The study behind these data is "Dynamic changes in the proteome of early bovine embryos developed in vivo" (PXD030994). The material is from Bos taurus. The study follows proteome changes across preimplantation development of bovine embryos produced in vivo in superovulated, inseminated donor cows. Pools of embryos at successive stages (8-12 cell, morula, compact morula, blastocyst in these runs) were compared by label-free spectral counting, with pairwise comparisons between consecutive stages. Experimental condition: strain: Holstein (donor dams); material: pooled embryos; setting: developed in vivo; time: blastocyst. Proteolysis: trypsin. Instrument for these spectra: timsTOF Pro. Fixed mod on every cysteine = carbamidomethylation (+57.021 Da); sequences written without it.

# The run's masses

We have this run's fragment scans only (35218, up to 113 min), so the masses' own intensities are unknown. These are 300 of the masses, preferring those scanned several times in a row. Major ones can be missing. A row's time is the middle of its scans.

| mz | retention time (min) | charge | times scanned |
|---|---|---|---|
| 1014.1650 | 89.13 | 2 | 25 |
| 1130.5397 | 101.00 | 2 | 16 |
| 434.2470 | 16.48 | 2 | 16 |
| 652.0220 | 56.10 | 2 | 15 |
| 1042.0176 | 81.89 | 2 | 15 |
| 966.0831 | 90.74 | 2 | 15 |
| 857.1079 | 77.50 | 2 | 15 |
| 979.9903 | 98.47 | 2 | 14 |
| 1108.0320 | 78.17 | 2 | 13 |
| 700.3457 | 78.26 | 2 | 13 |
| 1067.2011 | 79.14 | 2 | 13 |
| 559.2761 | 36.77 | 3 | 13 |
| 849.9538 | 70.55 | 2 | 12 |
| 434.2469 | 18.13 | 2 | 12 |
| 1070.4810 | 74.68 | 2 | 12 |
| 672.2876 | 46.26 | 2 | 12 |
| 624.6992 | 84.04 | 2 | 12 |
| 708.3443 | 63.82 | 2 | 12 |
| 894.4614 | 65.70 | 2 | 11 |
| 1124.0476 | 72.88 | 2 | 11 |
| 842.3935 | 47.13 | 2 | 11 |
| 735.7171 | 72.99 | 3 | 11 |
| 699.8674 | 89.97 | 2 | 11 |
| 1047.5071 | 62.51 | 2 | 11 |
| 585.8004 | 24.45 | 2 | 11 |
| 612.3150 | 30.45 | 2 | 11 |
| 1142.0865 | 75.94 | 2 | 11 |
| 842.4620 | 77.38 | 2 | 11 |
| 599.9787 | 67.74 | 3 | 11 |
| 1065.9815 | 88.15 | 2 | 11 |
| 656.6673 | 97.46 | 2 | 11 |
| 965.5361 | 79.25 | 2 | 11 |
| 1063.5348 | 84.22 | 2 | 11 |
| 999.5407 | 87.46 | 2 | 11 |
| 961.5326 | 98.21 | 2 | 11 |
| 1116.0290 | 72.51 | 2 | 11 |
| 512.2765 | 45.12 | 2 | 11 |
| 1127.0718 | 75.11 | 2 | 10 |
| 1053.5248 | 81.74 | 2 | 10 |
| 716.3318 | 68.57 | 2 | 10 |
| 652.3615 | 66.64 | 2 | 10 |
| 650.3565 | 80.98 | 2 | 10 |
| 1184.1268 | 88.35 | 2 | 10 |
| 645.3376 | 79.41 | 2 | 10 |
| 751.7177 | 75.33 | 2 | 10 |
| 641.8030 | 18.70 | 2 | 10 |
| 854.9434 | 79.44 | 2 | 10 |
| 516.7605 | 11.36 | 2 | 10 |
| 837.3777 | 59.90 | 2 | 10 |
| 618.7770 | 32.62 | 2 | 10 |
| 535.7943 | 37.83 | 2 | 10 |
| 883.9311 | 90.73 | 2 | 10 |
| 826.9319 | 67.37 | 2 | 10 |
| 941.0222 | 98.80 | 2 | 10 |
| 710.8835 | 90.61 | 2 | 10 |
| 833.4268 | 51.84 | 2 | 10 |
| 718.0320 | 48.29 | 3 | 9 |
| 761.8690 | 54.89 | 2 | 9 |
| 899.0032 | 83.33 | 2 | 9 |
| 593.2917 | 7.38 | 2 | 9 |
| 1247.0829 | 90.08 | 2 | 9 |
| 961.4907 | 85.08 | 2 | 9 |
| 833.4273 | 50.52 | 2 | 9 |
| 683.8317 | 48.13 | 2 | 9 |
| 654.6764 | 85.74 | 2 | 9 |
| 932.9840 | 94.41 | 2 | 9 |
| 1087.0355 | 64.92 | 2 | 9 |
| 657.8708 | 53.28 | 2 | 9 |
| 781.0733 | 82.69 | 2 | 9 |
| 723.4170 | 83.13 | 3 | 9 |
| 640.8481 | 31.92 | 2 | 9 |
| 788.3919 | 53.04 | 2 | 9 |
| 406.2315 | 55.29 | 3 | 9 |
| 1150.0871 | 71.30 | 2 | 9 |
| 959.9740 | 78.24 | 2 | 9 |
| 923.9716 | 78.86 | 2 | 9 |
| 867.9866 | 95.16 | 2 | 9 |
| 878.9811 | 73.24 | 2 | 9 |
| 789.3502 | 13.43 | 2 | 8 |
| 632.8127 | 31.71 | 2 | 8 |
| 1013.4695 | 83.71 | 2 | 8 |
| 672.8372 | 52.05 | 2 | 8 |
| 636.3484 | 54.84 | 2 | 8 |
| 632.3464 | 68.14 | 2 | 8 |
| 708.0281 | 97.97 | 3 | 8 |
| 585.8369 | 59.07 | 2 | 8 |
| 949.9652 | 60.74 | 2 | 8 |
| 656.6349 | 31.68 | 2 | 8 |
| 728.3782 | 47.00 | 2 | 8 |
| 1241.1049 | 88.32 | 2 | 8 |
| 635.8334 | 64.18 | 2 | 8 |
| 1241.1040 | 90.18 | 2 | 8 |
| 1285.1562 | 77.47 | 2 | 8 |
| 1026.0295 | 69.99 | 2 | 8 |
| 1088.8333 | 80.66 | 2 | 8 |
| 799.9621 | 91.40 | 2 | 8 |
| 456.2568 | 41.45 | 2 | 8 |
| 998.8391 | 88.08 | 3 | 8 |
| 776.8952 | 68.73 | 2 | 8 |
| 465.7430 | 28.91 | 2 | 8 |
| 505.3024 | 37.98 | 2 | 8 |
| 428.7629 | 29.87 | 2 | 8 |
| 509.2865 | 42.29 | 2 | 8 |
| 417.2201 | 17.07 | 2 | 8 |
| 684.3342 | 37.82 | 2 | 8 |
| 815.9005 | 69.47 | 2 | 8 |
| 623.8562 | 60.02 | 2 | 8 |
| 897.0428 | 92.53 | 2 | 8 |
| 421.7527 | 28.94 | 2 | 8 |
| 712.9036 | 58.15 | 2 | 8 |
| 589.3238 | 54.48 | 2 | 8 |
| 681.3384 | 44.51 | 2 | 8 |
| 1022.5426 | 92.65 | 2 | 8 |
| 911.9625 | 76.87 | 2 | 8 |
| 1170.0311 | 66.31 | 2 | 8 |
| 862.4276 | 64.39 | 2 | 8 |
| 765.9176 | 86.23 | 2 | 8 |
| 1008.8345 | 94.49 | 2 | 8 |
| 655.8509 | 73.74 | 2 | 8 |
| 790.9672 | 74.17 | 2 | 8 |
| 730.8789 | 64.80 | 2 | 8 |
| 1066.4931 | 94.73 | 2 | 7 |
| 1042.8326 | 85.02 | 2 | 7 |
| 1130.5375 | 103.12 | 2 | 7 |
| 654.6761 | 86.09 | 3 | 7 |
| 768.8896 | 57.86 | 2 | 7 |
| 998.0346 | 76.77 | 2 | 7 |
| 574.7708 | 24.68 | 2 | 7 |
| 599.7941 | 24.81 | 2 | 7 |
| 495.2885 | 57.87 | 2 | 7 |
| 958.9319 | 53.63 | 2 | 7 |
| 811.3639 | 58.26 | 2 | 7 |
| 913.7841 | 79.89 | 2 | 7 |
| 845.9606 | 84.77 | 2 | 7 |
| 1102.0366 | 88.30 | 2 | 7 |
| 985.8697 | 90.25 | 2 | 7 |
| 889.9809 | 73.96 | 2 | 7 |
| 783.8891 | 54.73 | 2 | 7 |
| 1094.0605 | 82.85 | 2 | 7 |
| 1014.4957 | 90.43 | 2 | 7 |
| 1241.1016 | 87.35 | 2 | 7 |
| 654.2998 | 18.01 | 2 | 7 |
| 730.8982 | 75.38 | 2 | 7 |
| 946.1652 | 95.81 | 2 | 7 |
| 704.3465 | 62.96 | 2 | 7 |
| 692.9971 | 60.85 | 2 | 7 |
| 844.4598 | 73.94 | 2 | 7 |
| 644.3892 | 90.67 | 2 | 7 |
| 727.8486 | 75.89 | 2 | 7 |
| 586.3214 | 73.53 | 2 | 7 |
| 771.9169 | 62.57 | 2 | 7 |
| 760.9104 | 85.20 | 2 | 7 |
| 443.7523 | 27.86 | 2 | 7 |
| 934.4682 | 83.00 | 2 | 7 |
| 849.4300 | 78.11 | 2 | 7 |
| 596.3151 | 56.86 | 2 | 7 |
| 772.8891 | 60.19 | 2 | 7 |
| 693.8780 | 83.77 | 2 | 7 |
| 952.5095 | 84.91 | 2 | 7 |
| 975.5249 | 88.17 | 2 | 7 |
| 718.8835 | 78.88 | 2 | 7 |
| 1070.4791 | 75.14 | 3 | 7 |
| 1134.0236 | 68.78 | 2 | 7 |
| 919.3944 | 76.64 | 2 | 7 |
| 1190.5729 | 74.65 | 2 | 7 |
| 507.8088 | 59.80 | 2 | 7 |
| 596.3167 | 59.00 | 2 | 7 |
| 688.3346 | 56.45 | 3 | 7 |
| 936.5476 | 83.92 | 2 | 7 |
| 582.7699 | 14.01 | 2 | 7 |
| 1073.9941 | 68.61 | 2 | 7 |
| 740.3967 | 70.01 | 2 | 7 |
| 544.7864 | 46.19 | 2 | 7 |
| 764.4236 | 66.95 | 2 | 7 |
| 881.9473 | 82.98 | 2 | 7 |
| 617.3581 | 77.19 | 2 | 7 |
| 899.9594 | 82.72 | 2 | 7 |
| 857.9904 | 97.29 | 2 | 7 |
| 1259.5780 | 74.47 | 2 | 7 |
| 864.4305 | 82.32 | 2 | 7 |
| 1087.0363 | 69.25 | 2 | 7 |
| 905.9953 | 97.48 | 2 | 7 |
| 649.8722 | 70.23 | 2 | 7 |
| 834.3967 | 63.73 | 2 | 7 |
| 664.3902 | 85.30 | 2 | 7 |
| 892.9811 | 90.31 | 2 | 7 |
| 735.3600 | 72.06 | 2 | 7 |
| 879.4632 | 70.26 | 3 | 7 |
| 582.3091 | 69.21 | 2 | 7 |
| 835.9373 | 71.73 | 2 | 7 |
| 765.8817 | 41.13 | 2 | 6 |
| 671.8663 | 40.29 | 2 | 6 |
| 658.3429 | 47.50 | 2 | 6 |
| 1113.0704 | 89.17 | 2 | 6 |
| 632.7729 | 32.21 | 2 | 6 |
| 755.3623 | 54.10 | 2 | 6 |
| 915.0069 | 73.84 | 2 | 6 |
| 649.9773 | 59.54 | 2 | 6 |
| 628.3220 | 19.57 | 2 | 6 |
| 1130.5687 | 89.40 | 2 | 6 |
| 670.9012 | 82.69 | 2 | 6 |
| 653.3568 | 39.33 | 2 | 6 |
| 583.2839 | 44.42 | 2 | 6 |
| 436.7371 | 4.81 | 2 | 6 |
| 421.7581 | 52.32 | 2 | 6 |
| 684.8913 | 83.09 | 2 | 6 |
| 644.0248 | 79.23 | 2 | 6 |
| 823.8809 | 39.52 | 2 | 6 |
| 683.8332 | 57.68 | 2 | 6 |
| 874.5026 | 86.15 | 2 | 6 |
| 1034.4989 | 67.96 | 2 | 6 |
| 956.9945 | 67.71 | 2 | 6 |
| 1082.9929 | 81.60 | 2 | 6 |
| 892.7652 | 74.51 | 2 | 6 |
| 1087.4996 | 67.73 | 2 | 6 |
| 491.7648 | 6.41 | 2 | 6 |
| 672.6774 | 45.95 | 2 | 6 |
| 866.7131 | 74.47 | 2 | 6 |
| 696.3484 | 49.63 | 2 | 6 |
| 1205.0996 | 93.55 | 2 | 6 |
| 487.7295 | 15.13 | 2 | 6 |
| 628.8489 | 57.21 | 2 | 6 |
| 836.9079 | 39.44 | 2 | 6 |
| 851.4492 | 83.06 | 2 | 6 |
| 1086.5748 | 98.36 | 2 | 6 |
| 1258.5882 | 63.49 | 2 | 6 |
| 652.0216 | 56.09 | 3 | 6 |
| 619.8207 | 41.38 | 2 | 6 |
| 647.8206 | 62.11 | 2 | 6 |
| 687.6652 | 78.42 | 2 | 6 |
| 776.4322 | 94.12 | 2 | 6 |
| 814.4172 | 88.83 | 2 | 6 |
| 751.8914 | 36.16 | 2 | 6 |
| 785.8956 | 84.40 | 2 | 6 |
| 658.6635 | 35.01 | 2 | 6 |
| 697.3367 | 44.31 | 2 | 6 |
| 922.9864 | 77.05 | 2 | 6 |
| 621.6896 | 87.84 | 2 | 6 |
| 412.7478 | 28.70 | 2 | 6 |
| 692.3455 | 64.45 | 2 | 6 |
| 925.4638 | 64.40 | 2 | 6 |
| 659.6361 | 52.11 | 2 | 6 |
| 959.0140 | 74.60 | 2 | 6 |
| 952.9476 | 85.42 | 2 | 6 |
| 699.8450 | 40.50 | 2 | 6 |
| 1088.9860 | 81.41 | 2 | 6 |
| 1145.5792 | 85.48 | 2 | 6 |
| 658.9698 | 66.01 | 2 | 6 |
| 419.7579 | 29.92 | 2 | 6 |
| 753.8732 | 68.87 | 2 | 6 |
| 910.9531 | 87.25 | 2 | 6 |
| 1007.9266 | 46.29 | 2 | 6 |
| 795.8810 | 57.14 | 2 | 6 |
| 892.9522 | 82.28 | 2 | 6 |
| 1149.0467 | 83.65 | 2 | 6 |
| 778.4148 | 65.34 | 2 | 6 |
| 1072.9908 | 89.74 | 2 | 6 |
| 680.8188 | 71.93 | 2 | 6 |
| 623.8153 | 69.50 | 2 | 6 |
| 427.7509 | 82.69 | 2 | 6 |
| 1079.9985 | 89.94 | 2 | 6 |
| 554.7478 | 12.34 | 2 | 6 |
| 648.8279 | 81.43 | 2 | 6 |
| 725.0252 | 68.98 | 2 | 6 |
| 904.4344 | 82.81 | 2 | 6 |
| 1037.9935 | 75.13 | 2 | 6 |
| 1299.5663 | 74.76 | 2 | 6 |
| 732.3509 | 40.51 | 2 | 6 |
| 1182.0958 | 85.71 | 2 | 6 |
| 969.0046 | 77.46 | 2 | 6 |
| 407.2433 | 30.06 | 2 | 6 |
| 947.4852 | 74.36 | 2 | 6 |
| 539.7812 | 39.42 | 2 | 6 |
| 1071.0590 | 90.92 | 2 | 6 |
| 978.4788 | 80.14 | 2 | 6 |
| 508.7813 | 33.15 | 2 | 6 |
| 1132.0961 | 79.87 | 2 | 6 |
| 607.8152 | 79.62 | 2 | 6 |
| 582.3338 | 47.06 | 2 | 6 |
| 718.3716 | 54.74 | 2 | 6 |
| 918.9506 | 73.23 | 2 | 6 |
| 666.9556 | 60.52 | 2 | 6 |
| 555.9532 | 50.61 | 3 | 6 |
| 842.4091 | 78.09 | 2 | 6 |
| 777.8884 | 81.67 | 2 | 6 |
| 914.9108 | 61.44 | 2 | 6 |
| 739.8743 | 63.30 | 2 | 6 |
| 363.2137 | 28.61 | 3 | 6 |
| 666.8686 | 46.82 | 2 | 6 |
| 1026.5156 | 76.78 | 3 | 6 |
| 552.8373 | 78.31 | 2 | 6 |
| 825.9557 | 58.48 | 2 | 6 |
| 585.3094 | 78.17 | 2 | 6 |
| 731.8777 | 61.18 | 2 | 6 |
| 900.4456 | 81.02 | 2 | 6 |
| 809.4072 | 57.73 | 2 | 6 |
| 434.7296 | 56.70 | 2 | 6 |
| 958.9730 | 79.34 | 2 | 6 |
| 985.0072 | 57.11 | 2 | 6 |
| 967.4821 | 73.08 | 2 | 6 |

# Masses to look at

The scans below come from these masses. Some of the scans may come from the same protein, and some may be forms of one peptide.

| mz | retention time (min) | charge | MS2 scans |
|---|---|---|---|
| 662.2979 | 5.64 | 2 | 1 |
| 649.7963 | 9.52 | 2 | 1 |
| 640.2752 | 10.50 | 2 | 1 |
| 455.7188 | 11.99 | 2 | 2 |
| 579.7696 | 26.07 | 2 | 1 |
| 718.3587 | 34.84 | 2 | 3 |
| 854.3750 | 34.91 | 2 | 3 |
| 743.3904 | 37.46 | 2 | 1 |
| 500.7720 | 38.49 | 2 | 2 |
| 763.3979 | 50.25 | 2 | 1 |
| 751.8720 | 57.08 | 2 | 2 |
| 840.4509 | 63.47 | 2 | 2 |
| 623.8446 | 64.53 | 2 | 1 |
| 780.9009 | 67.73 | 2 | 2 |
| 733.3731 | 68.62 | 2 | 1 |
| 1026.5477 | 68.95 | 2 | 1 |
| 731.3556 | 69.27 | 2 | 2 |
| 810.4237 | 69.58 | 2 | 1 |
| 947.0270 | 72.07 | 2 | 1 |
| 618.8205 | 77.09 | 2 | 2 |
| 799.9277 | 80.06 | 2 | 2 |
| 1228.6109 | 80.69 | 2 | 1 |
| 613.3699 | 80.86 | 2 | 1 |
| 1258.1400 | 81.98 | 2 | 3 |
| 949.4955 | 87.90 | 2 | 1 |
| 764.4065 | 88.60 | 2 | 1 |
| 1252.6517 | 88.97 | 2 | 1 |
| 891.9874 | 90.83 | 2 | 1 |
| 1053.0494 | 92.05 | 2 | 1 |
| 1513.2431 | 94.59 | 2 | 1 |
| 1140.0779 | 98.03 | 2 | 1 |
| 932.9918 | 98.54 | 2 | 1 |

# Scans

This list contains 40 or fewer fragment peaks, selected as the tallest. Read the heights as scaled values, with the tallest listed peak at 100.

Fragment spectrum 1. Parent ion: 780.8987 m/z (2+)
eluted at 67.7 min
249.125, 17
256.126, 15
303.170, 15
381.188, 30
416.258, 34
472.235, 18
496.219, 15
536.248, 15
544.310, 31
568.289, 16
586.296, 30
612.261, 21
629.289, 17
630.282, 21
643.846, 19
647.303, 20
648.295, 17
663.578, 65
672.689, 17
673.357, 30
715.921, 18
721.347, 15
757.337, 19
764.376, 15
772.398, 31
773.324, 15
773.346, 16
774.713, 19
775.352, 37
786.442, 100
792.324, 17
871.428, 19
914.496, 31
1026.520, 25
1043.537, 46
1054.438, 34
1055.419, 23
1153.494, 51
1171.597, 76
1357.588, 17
Marked peaks:
303.170	y2
416.258	y3
544.310	y4
673.357	y5
786.442	y6
914.496	y7
1043.537	y8
1171.597	y9
586.296	y9^2+
647.303	b5
775.352	b6
1026.520	y8-NH3
629.289	b5-H2O
630.282	b5-NH3
757.337	b6-H2O
249.125	a2
Candidate: EFLQEQLEQLQR - near certain

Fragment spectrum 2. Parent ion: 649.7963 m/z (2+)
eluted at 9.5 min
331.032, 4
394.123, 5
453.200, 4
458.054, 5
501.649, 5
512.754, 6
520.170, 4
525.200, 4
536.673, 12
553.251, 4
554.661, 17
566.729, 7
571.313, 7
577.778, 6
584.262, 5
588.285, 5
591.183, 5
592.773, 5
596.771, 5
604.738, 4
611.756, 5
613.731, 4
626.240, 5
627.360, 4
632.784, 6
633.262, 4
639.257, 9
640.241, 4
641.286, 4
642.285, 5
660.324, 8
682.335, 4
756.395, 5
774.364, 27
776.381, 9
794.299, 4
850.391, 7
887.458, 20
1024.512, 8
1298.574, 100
Marked peaks:
660.324	y5
774.364	y6
887.458	y7
1024.512	y8
512.754	y8^2+
592.773	y9^2+
639.257	b5
584.262	y9-NH3^2+
394.123	b3-H2O
641.286	precursor-NH3^2+
1298.574	precursor
Candidate: NCHLNENIER - near certain

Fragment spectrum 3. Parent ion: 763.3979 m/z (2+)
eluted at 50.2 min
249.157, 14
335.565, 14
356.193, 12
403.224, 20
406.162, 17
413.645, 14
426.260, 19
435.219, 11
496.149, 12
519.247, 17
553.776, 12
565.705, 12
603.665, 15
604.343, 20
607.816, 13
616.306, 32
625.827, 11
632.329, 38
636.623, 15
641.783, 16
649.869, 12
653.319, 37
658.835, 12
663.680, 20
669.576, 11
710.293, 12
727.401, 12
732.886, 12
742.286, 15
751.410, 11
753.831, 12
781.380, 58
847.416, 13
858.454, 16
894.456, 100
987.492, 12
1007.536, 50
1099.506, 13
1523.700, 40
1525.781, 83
Marked peaks:
403.224	y3
653.319	y5
781.380	y6
894.456	y7
1007.536	y8
519.247	b4
632.329	b5
616.306	y10-H2O^2+
727.401	b6-H2O
249.157	a2
1525.781	precursor
Candidate: LYNQLLQSYQQK - very likely

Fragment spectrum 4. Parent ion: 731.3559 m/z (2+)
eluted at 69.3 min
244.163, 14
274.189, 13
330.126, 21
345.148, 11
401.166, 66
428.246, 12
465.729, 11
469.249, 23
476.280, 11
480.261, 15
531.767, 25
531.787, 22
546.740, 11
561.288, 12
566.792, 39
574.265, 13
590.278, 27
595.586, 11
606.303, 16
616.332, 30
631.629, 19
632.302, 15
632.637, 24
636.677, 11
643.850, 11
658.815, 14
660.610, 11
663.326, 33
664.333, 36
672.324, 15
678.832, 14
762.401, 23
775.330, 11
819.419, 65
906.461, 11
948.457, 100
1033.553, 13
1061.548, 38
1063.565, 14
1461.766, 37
Marked peaks:
469.249	y3
606.303	y4
663.326	y5
762.401	y6
819.419	y7
948.457	y8
1061.548	y9
566.792	y10^2+
616.332	y11^2+
330.126	b3
401.166	b4
465.729	y8-H2O^2+
Candidate: DDVALEGVGHFFR - near certain

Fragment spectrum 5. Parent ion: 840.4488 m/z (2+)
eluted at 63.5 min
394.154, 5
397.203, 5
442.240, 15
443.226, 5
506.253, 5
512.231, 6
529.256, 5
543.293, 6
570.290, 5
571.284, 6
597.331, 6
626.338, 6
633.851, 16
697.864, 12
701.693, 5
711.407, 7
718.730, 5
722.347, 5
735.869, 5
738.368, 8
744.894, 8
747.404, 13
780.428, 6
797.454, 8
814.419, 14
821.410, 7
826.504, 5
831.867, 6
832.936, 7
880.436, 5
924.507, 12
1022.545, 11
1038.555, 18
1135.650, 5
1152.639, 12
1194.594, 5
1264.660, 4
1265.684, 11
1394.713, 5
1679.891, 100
Marked peaks:
442.240	y4
570.290	y5
924.507	y8
1038.555	y9
1265.684	y11
1394.713	y12
697.864	y12^2+
747.404	y13^2+
529.256	b5
397.203	b4-H2O
512.231	b5-NH3
738.368	b7-H2O
1679.891	precursor
Candidate: VSVENINQLLQSAHK - near certain

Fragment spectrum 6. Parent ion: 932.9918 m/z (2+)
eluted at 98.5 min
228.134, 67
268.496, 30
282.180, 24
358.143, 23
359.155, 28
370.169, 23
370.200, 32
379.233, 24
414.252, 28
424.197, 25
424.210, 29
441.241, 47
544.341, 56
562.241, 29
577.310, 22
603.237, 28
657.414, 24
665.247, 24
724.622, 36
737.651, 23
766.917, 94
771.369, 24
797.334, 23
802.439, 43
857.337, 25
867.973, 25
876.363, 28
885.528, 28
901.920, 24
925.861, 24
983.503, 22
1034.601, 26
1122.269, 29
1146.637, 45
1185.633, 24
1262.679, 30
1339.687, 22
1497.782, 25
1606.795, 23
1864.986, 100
Marked peaks:
544.341	y5
657.414	y6
885.528	y8
1146.637	y10
228.134	b2
370.200	b4
441.241	b5
424.210	b5-NH3
Candidate: NLAAAYDNFVELVANLK - very likely

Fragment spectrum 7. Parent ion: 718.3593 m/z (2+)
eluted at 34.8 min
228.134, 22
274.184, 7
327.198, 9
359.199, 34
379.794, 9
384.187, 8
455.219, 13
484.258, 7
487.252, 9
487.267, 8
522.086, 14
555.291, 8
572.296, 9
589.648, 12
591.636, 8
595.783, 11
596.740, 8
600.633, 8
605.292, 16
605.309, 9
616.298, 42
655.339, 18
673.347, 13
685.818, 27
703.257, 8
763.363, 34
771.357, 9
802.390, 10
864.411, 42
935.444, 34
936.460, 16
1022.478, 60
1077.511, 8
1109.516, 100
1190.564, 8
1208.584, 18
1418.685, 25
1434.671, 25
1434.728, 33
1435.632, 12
Marked peaks:
359.199	y3
487.252	y4
616.298	y5
763.363	y6
864.411	y7
935.444	y8
1022.478	y9
1109.516	y10
1208.584	y11
228.134	b3
327.198	b4
572.296	b7
673.347	b8
1077.511	b11
1190.564	y11-H2O
595.783	y11-H2O^2+
655.339	b8-H2O
802.390	b9-H2O
Candidate: AGVVSSATFEQPSR - near certain

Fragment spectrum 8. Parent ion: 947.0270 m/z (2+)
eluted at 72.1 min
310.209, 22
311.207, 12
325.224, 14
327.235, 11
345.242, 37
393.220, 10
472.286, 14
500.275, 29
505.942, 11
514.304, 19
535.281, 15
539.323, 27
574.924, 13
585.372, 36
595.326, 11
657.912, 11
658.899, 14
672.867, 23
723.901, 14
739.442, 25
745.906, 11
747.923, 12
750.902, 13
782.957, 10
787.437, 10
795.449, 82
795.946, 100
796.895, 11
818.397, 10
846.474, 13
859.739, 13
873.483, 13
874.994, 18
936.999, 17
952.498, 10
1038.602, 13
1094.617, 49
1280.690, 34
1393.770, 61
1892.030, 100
Marked peaks:
345.242	y3
539.323	y5
739.442	y7
1094.617	y11
1280.690	y13
1393.770	y14
795.449	y16^2+
873.483	y18^2+
500.275	b5
327.235	y3-H2O
472.286	a5
310.209	int. PVI
393.220	int. VGHV
795.946	y16^2+ M+1
Candidate: FGVPVIADGGIQTVGHVVK - very likely

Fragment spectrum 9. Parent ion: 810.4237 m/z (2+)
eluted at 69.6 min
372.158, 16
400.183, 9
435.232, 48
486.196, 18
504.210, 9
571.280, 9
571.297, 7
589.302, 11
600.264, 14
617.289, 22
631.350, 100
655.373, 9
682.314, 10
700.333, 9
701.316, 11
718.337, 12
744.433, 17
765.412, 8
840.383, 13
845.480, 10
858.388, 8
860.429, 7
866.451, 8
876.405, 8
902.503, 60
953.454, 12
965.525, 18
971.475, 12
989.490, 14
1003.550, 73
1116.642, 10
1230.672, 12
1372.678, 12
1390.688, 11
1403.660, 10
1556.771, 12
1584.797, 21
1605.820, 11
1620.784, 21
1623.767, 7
Marked peaks:
435.232	y3
631.350	y5
744.433	y6
845.480	y7
902.503	y8
1003.550	y9
1116.642	y10
1230.672	y11
504.210	b4
617.289	b5
718.337	b6
876.405	b8
989.490	b9
372.158	b3-H2O
486.196	b4-H2O
600.264	b5-NH3
700.333	b6-H2O
701.316	b6-NH3
858.388	b8-H2O
971.475	b9-H2O
Candidate: ELM[Oxidation]NLTGTIPVPYR - near certain

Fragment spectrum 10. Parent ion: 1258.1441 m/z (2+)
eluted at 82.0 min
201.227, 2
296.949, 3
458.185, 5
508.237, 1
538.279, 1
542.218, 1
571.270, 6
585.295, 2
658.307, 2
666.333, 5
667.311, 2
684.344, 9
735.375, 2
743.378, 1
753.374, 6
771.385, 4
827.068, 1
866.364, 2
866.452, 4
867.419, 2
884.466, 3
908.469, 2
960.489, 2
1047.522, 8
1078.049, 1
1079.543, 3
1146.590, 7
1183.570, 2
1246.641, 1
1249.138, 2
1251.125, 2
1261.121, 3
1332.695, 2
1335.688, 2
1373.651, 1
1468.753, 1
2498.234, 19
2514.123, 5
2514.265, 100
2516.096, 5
Marked peaks:
960.489	y9
1047.522	y10
1146.590	y11
1332.695	y13
458.185	b4
571.270	b5
684.344	b6
771.385	b7
884.466	b8
1183.570	b11
1468.753	b14
666.333	b6-H2O
753.374	b7-H2O
866.452	b8-H2O
1249.138	precursor-H2O^2+
Candidate: ENDVIISINGQSVVSANDVSDVIK - very likely

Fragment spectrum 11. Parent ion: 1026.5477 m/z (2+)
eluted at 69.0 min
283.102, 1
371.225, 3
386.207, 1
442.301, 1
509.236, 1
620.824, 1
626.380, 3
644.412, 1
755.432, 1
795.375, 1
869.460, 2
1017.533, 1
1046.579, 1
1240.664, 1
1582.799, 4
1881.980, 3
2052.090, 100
Marked peaks:
644.412	y6
1046.579	y10
1240.664	y12
620.824	y12^2+
1582.799	y16
1881.980	y19
371.225	b4
626.380	b7
755.432	b8
869.460	b10
1017.533	precursor-H2O^2+
2052.090	precursor
Candidate: VASLVGVEGGHSIDSSLGVLR - very likely

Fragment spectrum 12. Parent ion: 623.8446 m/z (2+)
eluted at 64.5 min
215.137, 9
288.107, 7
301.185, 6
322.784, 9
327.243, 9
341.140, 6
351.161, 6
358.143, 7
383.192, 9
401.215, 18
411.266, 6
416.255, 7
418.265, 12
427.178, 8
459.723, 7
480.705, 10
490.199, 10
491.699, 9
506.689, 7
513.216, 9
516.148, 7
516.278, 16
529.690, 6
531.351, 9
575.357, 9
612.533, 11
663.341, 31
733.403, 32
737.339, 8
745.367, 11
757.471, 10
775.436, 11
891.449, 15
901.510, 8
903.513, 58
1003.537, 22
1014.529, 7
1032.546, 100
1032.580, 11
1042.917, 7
Marked peaks:
418.265	y4
531.351	y5
733.403	y7
903.513	y9
1032.546	y10
215.137	b2
1014.529	y10-H2O
383.192	b4-H2O
Candidate: TLEGLSDLSAIK - very likely

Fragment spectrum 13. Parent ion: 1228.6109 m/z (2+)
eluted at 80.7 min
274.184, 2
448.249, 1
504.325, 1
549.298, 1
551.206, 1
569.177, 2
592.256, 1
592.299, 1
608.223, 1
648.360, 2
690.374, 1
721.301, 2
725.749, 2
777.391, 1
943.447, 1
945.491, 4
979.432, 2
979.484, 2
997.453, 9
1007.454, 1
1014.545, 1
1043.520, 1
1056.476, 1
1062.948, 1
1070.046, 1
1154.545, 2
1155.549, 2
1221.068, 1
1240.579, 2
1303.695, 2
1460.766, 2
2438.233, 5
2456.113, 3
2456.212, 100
Marked peaks:
274.184	y2
448.249	y4
549.298	y5
648.360	y6
777.391	y7
945.491	y9
1303.695	y13
551.206	b5
608.223	b6
721.301	b7
997.453	b9
1240.579	b12
979.432	b9-H2O
2456.212	precursor
Candidate: YSGQDGLYIGVSLASPAEVTSSVR - very likely

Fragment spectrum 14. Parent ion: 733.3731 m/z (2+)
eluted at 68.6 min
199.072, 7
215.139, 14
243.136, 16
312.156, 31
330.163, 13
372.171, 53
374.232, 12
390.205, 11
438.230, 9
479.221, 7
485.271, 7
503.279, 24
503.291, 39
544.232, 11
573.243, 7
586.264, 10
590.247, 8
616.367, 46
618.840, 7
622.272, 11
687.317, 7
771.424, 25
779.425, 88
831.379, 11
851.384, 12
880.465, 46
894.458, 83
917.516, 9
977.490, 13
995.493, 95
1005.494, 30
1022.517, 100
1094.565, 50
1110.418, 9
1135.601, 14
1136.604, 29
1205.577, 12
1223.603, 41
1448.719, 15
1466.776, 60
Marked peaks:
374.232	y3
503.279	y4
616.367	y5
779.425	y6
880.465	y7
995.493	y8
1094.565	y9
1223.603	y10
243.136	b2
372.171	b3
586.264	b5
687.317	b6
485.271	y4-H2O
977.490	y8-H2O
1205.577	y10-H2O
215.139	a2
Candidate: LEEVDTYLENLK - near certain

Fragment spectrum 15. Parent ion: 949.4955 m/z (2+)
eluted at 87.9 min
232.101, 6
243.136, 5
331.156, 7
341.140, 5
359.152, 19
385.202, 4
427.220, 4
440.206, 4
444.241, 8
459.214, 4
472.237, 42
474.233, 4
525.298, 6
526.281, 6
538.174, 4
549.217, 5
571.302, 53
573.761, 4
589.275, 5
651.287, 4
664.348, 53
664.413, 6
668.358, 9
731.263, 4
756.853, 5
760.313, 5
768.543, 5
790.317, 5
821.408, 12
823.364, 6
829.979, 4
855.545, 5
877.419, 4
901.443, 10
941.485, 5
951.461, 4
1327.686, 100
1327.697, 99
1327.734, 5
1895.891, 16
Marked peaks:
821.408	y7
1327.697	y12
664.348	y12^2+
359.152	b4
472.237	b5
571.302	b6
668.358	b7
341.140	b4-H2O
331.156	a4
444.241	a5
Candidate: DGSVLVPPALQPYLGTDR - very likely

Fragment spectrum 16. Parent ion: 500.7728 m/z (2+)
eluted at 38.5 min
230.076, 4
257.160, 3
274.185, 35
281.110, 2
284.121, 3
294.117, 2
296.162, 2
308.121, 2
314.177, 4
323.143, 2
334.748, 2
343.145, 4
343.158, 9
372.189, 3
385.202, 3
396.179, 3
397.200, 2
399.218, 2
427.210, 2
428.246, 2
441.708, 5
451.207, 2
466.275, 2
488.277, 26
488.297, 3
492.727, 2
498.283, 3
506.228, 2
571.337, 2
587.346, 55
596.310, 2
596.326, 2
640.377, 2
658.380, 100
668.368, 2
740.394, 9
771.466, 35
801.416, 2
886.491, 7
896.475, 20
Marked peaks:
274.185	y2
488.277	y4
587.346	y5
658.380	y6
771.466	y7
886.491	y8
230.076	b2
343.158	b3
257.160	y2-NH3
372.189	y3-NH3
640.377	y6-H2O
385.202	int. AVVD
399.218	int. DLAV
Candidate: NDLAVVDVR - near certain

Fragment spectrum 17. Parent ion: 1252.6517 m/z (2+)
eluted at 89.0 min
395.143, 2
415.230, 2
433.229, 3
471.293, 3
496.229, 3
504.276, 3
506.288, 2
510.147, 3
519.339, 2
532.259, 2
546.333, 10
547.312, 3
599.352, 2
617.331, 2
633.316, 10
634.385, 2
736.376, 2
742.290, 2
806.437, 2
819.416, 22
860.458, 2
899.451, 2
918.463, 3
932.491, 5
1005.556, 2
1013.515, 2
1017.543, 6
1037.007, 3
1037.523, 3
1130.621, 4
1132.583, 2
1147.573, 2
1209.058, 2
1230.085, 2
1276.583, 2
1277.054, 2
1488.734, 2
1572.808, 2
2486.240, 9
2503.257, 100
Marked peaks:
633.316	y5
819.416	y7
932.491	y8
1132.583	y10
1488.734	y13
546.333	b5
860.458	b8
1572.808	b15
736.376	y13-NH3^2+
415.230	b4-H2O
599.352	b6-H2O
899.451	b9-H2O
Candidate: FLTALAQDGVINEEAISVTELDR - very likely

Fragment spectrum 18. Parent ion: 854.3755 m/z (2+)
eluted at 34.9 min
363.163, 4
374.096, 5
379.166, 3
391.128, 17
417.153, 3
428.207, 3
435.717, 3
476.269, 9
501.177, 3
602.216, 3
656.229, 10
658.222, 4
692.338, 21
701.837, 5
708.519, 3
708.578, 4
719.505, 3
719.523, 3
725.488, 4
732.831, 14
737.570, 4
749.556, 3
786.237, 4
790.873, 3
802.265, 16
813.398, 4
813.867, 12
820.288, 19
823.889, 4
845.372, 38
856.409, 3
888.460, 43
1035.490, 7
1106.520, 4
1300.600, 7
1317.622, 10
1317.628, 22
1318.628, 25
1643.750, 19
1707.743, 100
Marked peaks:
476.269	y4
692.338	y6
888.460	y8
1035.490	y9
1106.520	y10
1317.628	y12
732.831	y13^2+
391.128	b3
602.216	b5
820.288	b7
1300.600	y12-NH3
374.096	b3-NH3
656.229	b6-NH3
802.265	b7-H2O
845.372	precursor-H2O^2+
1707.743	precursor
1318.628	y12 M+1
Candidate: QDM[Oxidation]PNAM[Oxidation]PVSELTDK - near certain

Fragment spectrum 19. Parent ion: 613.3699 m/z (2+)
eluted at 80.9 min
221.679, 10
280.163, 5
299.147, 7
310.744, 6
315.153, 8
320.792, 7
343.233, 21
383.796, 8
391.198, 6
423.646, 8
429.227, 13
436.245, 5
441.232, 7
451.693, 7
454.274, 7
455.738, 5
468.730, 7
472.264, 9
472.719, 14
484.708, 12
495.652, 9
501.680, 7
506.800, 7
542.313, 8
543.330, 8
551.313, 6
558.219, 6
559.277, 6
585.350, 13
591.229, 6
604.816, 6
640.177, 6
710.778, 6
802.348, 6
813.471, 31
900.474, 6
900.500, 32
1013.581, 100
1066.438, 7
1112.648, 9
Marked peaks:
343.233	y3
585.350	y5
813.471	y7
900.500	y8
1013.581	y9
1112.648	y10
Candidate: LVLSDLLEPVK - near certain

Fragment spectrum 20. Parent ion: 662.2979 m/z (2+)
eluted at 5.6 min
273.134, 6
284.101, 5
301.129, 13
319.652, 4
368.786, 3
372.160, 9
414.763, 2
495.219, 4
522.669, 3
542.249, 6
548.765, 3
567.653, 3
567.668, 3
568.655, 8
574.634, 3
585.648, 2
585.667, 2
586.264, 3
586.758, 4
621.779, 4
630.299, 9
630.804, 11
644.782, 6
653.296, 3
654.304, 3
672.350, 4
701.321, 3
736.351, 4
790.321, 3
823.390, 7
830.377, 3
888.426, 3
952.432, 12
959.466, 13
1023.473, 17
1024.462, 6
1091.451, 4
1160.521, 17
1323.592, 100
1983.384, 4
Marked peaks:
495.219	y4
736.351	y6
823.390	y7
952.432	y8
1023.473	y9
1160.521	y10
301.129	b2
372.160	b3
701.321	b6
959.466	y9-CH4SO
273.134	a2
630.299	precursor-CH4SO^2+
653.296	precursor-H2O^2+
1323.592	precursor
630.804	precursor-CH4SO^2+ M+1
Candidate: YHAESLQNM[Oxidation]SK - near certain

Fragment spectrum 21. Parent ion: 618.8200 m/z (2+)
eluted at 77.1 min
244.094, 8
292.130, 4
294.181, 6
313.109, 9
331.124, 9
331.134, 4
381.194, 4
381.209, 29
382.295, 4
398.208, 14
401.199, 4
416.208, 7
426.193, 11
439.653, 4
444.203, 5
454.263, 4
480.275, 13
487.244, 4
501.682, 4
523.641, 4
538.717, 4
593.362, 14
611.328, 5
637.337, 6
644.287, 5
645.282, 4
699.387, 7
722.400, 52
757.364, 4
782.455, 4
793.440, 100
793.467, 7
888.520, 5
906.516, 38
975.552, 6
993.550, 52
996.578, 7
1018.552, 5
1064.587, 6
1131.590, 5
Marked peaks:
294.181	y2
381.209	y3
480.275	y4
593.362	y5
722.400	y6
793.440	y7
906.516	y8
993.550	y9
1064.587	y10
244.094	b3
331.124	b4
444.203	b5
644.287	b7
757.364	b8
888.520	y8-H2O
975.552	y9-H2O
313.109	b4-H2O
426.193	b5-H2O
416.208	a5
401.199	int. SLAE
Candidate: DGASLAELVSFK - near certain

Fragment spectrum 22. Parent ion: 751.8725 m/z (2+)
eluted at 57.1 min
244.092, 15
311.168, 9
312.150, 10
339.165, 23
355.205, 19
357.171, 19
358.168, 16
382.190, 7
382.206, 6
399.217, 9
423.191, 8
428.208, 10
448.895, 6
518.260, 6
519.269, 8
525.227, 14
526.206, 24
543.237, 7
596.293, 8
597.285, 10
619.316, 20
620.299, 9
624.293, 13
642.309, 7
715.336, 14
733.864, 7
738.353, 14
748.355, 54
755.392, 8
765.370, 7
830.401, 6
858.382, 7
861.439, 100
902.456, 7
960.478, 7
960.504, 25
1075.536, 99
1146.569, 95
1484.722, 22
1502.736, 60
Marked peaks:
355.205	y3
518.260	y4
619.316	y5
748.355	y6
861.439	y7
960.504	y8
1075.536	y9
1146.569	y10
244.092	b2
357.171	b3
428.208	b4
543.237	b5
642.309	b6
755.392	b7
339.165	b3-H2O
525.227	b5-H2O
526.206	b5-NH3
624.293	b6-H2O
738.353	b7-NH3
1502.736	precursor
399.217	int. IADV
Candidate: ENIADVLETYHAK - near certain

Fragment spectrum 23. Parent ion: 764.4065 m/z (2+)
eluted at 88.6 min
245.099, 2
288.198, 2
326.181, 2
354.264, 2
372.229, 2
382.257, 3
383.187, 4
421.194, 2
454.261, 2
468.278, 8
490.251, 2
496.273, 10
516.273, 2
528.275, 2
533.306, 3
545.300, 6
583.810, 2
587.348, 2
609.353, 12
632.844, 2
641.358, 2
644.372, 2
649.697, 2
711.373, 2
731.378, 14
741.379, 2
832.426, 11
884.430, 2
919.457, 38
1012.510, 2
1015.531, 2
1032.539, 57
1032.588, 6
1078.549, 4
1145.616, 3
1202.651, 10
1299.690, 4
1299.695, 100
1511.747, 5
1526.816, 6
Marked peaks:
288.198	y2
545.300	y4
731.378	y5
832.426	y6
919.457	y7
1032.539	y8
1145.616	y9
1202.651	y10
1299.695	y11
383.187	b4
496.273	b5
609.353	b6
528.275	y4-NH3
468.278	a5
Candidate: DLPGIISTWQELR - near certain

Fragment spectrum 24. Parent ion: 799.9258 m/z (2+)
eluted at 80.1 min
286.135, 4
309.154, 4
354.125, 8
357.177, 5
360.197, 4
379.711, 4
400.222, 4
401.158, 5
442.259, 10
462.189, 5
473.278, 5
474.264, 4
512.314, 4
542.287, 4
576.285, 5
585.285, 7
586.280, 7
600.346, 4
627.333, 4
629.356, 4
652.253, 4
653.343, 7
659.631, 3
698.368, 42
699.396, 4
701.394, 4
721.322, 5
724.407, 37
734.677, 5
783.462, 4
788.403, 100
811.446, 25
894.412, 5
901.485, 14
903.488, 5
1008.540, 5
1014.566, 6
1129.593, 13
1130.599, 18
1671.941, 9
Marked peaks:
360.197	y3
473.278	y4
788.403	y7
901.485	y8
1014.566	y9
1129.593	y10
357.177	b4
585.285	b6
698.368	b7
811.446	b8
724.407	y7-CH4SO
286.135	int. IDG
Candidate: AIDGLDLLPAM[Oxidation]LQGR - near certain

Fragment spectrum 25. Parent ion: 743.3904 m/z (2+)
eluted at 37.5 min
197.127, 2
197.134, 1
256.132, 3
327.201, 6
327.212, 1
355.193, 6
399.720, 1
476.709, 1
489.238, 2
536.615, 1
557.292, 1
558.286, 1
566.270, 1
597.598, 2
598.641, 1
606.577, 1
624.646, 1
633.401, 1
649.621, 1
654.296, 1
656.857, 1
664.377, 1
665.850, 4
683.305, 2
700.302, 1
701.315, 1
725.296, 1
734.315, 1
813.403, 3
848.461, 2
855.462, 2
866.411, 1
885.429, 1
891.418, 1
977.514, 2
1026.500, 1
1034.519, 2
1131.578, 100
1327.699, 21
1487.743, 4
Marked peaks:
848.461	y8
977.514	y9
1034.519	y10
1131.578	y11
1327.699	y13
256.132	b3
355.193	b4
557.292	y11-H2O^2+
327.201	a4
197.127	int. PV
Candidate: SAPVPGESETVIATK - very likely

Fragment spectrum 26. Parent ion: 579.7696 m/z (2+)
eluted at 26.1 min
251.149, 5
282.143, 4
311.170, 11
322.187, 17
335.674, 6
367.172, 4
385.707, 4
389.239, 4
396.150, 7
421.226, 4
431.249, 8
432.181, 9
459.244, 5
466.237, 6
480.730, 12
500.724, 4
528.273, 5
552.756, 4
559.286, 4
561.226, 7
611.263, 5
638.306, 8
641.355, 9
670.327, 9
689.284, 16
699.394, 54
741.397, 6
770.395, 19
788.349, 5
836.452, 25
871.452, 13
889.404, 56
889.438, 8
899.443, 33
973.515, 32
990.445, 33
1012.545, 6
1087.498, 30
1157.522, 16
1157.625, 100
Marked peaks:
432.181	y3
561.226	y4
689.284	y5
788.349	y6
889.404	y7
990.445	y8
1087.498	y9
396.150	int. EEH
Candidate: APTTVQEEHF - near certain

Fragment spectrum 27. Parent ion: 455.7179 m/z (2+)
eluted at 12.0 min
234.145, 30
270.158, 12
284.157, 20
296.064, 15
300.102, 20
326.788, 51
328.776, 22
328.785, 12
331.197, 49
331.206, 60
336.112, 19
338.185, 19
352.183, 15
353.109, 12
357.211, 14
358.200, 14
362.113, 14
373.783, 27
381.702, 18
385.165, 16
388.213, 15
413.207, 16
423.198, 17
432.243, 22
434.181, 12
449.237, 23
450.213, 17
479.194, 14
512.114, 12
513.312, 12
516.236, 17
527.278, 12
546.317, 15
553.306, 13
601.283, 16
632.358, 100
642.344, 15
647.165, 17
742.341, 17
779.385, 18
Marked peaks:
234.145	y2
331.197	y3
432.243	y4
632.358	y6
779.385	y7
479.194	b4
Candidate: MM[Oxidation]SLTPSK - likely; else M[Oxidation]MSLTPSK - long shot
Positional isomers that this scan does not fully resolve.

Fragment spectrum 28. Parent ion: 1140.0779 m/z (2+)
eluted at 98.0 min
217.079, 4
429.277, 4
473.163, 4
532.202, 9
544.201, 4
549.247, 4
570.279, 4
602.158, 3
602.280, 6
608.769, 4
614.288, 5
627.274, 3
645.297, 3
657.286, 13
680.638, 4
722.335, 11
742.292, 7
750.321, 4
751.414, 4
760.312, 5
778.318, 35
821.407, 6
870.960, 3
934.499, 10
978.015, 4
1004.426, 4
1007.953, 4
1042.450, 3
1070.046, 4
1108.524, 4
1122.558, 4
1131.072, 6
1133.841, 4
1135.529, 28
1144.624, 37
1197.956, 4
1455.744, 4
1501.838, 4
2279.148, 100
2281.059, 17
Marked peaks:
722.335	y6
821.407	y7
934.499	y8
1144.624	y10
1501.838	y13
751.414	y13^2+
778.318	b7
1135.529	b10
532.202	b5-H2O
645.297	b6-H2O
760.312	b7-H2O
1004.426	b9-H2O
750.321	a7
1131.072	precursor-H2O^2+
2279.148	precursor
217.079	int. DT
Candidate: EGFDTLDPFIPILVSNYNPK - very likely

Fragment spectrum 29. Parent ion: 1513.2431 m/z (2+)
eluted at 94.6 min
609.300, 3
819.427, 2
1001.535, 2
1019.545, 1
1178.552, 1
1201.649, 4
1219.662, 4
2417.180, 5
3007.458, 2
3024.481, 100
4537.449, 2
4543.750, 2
Marked peaks:
2417.180	y22
609.300	b5
819.427	b7
1019.545	b9
1219.662	b11
1001.535	b9-H2O
1201.649	b11-H2O
Candidate: LFNSFPITVTVPQEVSSPDFMENAVEK - toss-up; else LFNSFPITVTVPQEVSSPNFMENVAEK selected as M+1 - long shot
Another sequence also explains some of the peaks.

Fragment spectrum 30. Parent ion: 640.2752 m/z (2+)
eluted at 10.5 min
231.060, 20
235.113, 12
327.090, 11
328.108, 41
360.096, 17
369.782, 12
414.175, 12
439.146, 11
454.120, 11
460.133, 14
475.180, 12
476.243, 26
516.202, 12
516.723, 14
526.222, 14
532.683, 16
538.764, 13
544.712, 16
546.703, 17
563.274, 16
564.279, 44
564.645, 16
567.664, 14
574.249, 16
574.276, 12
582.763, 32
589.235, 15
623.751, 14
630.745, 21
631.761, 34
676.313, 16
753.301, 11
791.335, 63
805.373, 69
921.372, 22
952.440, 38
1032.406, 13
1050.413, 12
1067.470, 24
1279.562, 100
Marked peaks:
476.243	y5
563.274	y6
805.373	y8
952.440	y9
1067.470	y10
582.763	y11^2+
328.108	b3
475.180	b4
1032.406	b10
574.249	y11-NH3^2+
631.761	precursor-NH3^2+
Candidate: DPDFNQSNGGTK - near certain

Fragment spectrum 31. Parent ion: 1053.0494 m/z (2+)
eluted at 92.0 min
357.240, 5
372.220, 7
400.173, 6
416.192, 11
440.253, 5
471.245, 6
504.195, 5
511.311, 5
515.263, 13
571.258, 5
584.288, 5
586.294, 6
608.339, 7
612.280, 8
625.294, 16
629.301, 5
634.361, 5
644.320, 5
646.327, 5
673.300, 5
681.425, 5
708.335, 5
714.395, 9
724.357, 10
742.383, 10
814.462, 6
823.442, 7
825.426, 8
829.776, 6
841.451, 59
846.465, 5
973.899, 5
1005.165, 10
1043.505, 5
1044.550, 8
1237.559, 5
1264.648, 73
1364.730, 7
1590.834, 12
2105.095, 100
Marked peaks:
625.294	y4
1264.648	y10
1590.834	y13
416.192	b4
515.263	b5
629.301	b6
742.383	b7
841.451	b8
612.280	b6-NH3
823.442	b8-H2O
714.395	a7
2105.095	precursor
Candidate: LAACVNLVPQITSIYEWK - very likely

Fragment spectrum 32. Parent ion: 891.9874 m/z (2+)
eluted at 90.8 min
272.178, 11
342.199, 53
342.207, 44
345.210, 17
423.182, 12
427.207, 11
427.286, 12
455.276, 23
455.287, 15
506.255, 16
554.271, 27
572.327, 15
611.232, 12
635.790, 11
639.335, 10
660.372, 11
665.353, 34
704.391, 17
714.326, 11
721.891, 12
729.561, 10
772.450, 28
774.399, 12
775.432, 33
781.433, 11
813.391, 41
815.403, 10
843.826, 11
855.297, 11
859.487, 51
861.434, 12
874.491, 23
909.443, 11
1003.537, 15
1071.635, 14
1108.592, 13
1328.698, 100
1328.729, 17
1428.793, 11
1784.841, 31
Marked peaks:
506.255	y4
704.391	y6
775.432	y7
874.491	y8
1003.537	y9
1328.698	y12
342.199	b3
455.287	b4
Candidate: LLDIPDLEVAVVTTER - very likely
Likely interfering peptide: NEILDEVISLSQVTPK, 2+, precursor 892.98. Ions: y3 345.210, b6 714.326, y7 772.450, b7 813.391, y8 859.487, y10 1071.635, y13 1428.793

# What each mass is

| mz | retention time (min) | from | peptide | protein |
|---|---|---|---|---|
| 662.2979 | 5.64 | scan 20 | YHAESLQNM[Oxidation]SK | HEXIM1 |
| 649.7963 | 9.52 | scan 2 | NCHLNENIER | IDI1 |
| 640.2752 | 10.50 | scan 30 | DPDFNQSNGGTK | USP48 |
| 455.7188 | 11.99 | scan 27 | MM[Oxidation]SLTPSK (site uncertain) | HTRA1 |
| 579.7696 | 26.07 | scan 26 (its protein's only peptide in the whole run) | APTTVQEEHF | FLVCR2 (rests on one peptide) |
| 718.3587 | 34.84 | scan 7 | AGVVSSATFEQPSR | PGS1 |
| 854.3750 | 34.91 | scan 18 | QDM[Oxidation]PNAM[Oxidation]PVSELTDK | ARF5 |
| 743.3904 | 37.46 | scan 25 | SAPVPGESETVIATK | USO1 |
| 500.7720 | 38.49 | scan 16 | NDLAVVDVR | NCL |
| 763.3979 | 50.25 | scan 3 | LYNQLLQSYQQK | Clusterin (F1MWI1) |
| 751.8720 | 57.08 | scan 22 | ENIADVLETYHAK | HIBCH |
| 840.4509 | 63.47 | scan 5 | VSVENINQLLQSAHK | CIAPIN1 |
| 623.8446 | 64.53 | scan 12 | TLEGLSDLSAIK | PIAS2 |
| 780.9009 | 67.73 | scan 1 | EFLQEQLEQLQR | IKBKG |
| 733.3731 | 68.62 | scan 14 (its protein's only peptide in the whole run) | LEEVDTYLENLK | TMEM87A (rests on one peptide) |
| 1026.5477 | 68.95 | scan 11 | VASLVGVEGGHSIDSSLGVLR | DPEP1 |
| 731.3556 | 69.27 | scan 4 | DDVALEGVGHFFR | FTL |
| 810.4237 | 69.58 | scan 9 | ELM[Oxidation]NLTGTIPVPYR | TSG101 |
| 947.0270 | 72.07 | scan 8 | FGVPVIADGGIQTVGHVVK | IMPDH1 |
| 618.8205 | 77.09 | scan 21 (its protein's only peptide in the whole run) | DGASLAELVSFK | PCID2 (rests on one peptide) |
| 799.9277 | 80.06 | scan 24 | AIDGLDLLPAM[Oxidation]LQGR | GALNS |
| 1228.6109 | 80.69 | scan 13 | YSGQDGLYIGVSLASPAEVTSSVR | GATA6 |
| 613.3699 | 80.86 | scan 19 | LVLSDLLEPVK | UTP14A |
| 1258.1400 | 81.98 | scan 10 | ENDVIISINGQSVVSANDVSDVIK | HTRA1 |
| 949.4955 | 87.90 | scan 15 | DGSVLVPPALQPYLGTDR | SARS2 |
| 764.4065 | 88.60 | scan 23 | DLPGIISTWQELR | SARS2 |
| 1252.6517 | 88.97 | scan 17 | FLTALAQDGVINEEAISVTELDR | PDCD6IP |
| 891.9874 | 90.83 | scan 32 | LLDIPDLEVAVVTTER | PPCDC |
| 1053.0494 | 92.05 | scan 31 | LAACVNLVPQITSIYEWK | CUTA |
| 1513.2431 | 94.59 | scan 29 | LFNSFPITVTVPQEVSSPDFMENAVEK (uncertain) | Clusterin (F1MWI1), if the peptide is right |
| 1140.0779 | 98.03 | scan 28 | EGFDTLDPFIPILVSNYNPK | DAP3 |
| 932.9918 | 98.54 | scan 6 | NLAAAYDNFVELVANLK | PDCD6IP |

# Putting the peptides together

- Scans 6 and 17: 2 peptides of Programmed cell death 6-interacting protein (PDCD6IP, E1BKM4). These scans cover residues 589-611 and 660-676 of its 880 residues.
- Scans 10 and 27: 2 peptides of Serine protease HTRA1 (HTRA1, F1N152). These scans cover residues 394-401 and 437-460 of its 487 residues.
- Scans 15 and 23: 2 peptides of Serine--tRNA ligase, mitochondrial (SARS2, Q9N0F3). These scans cover residues 85-97 and 472-489 of its 518 residues.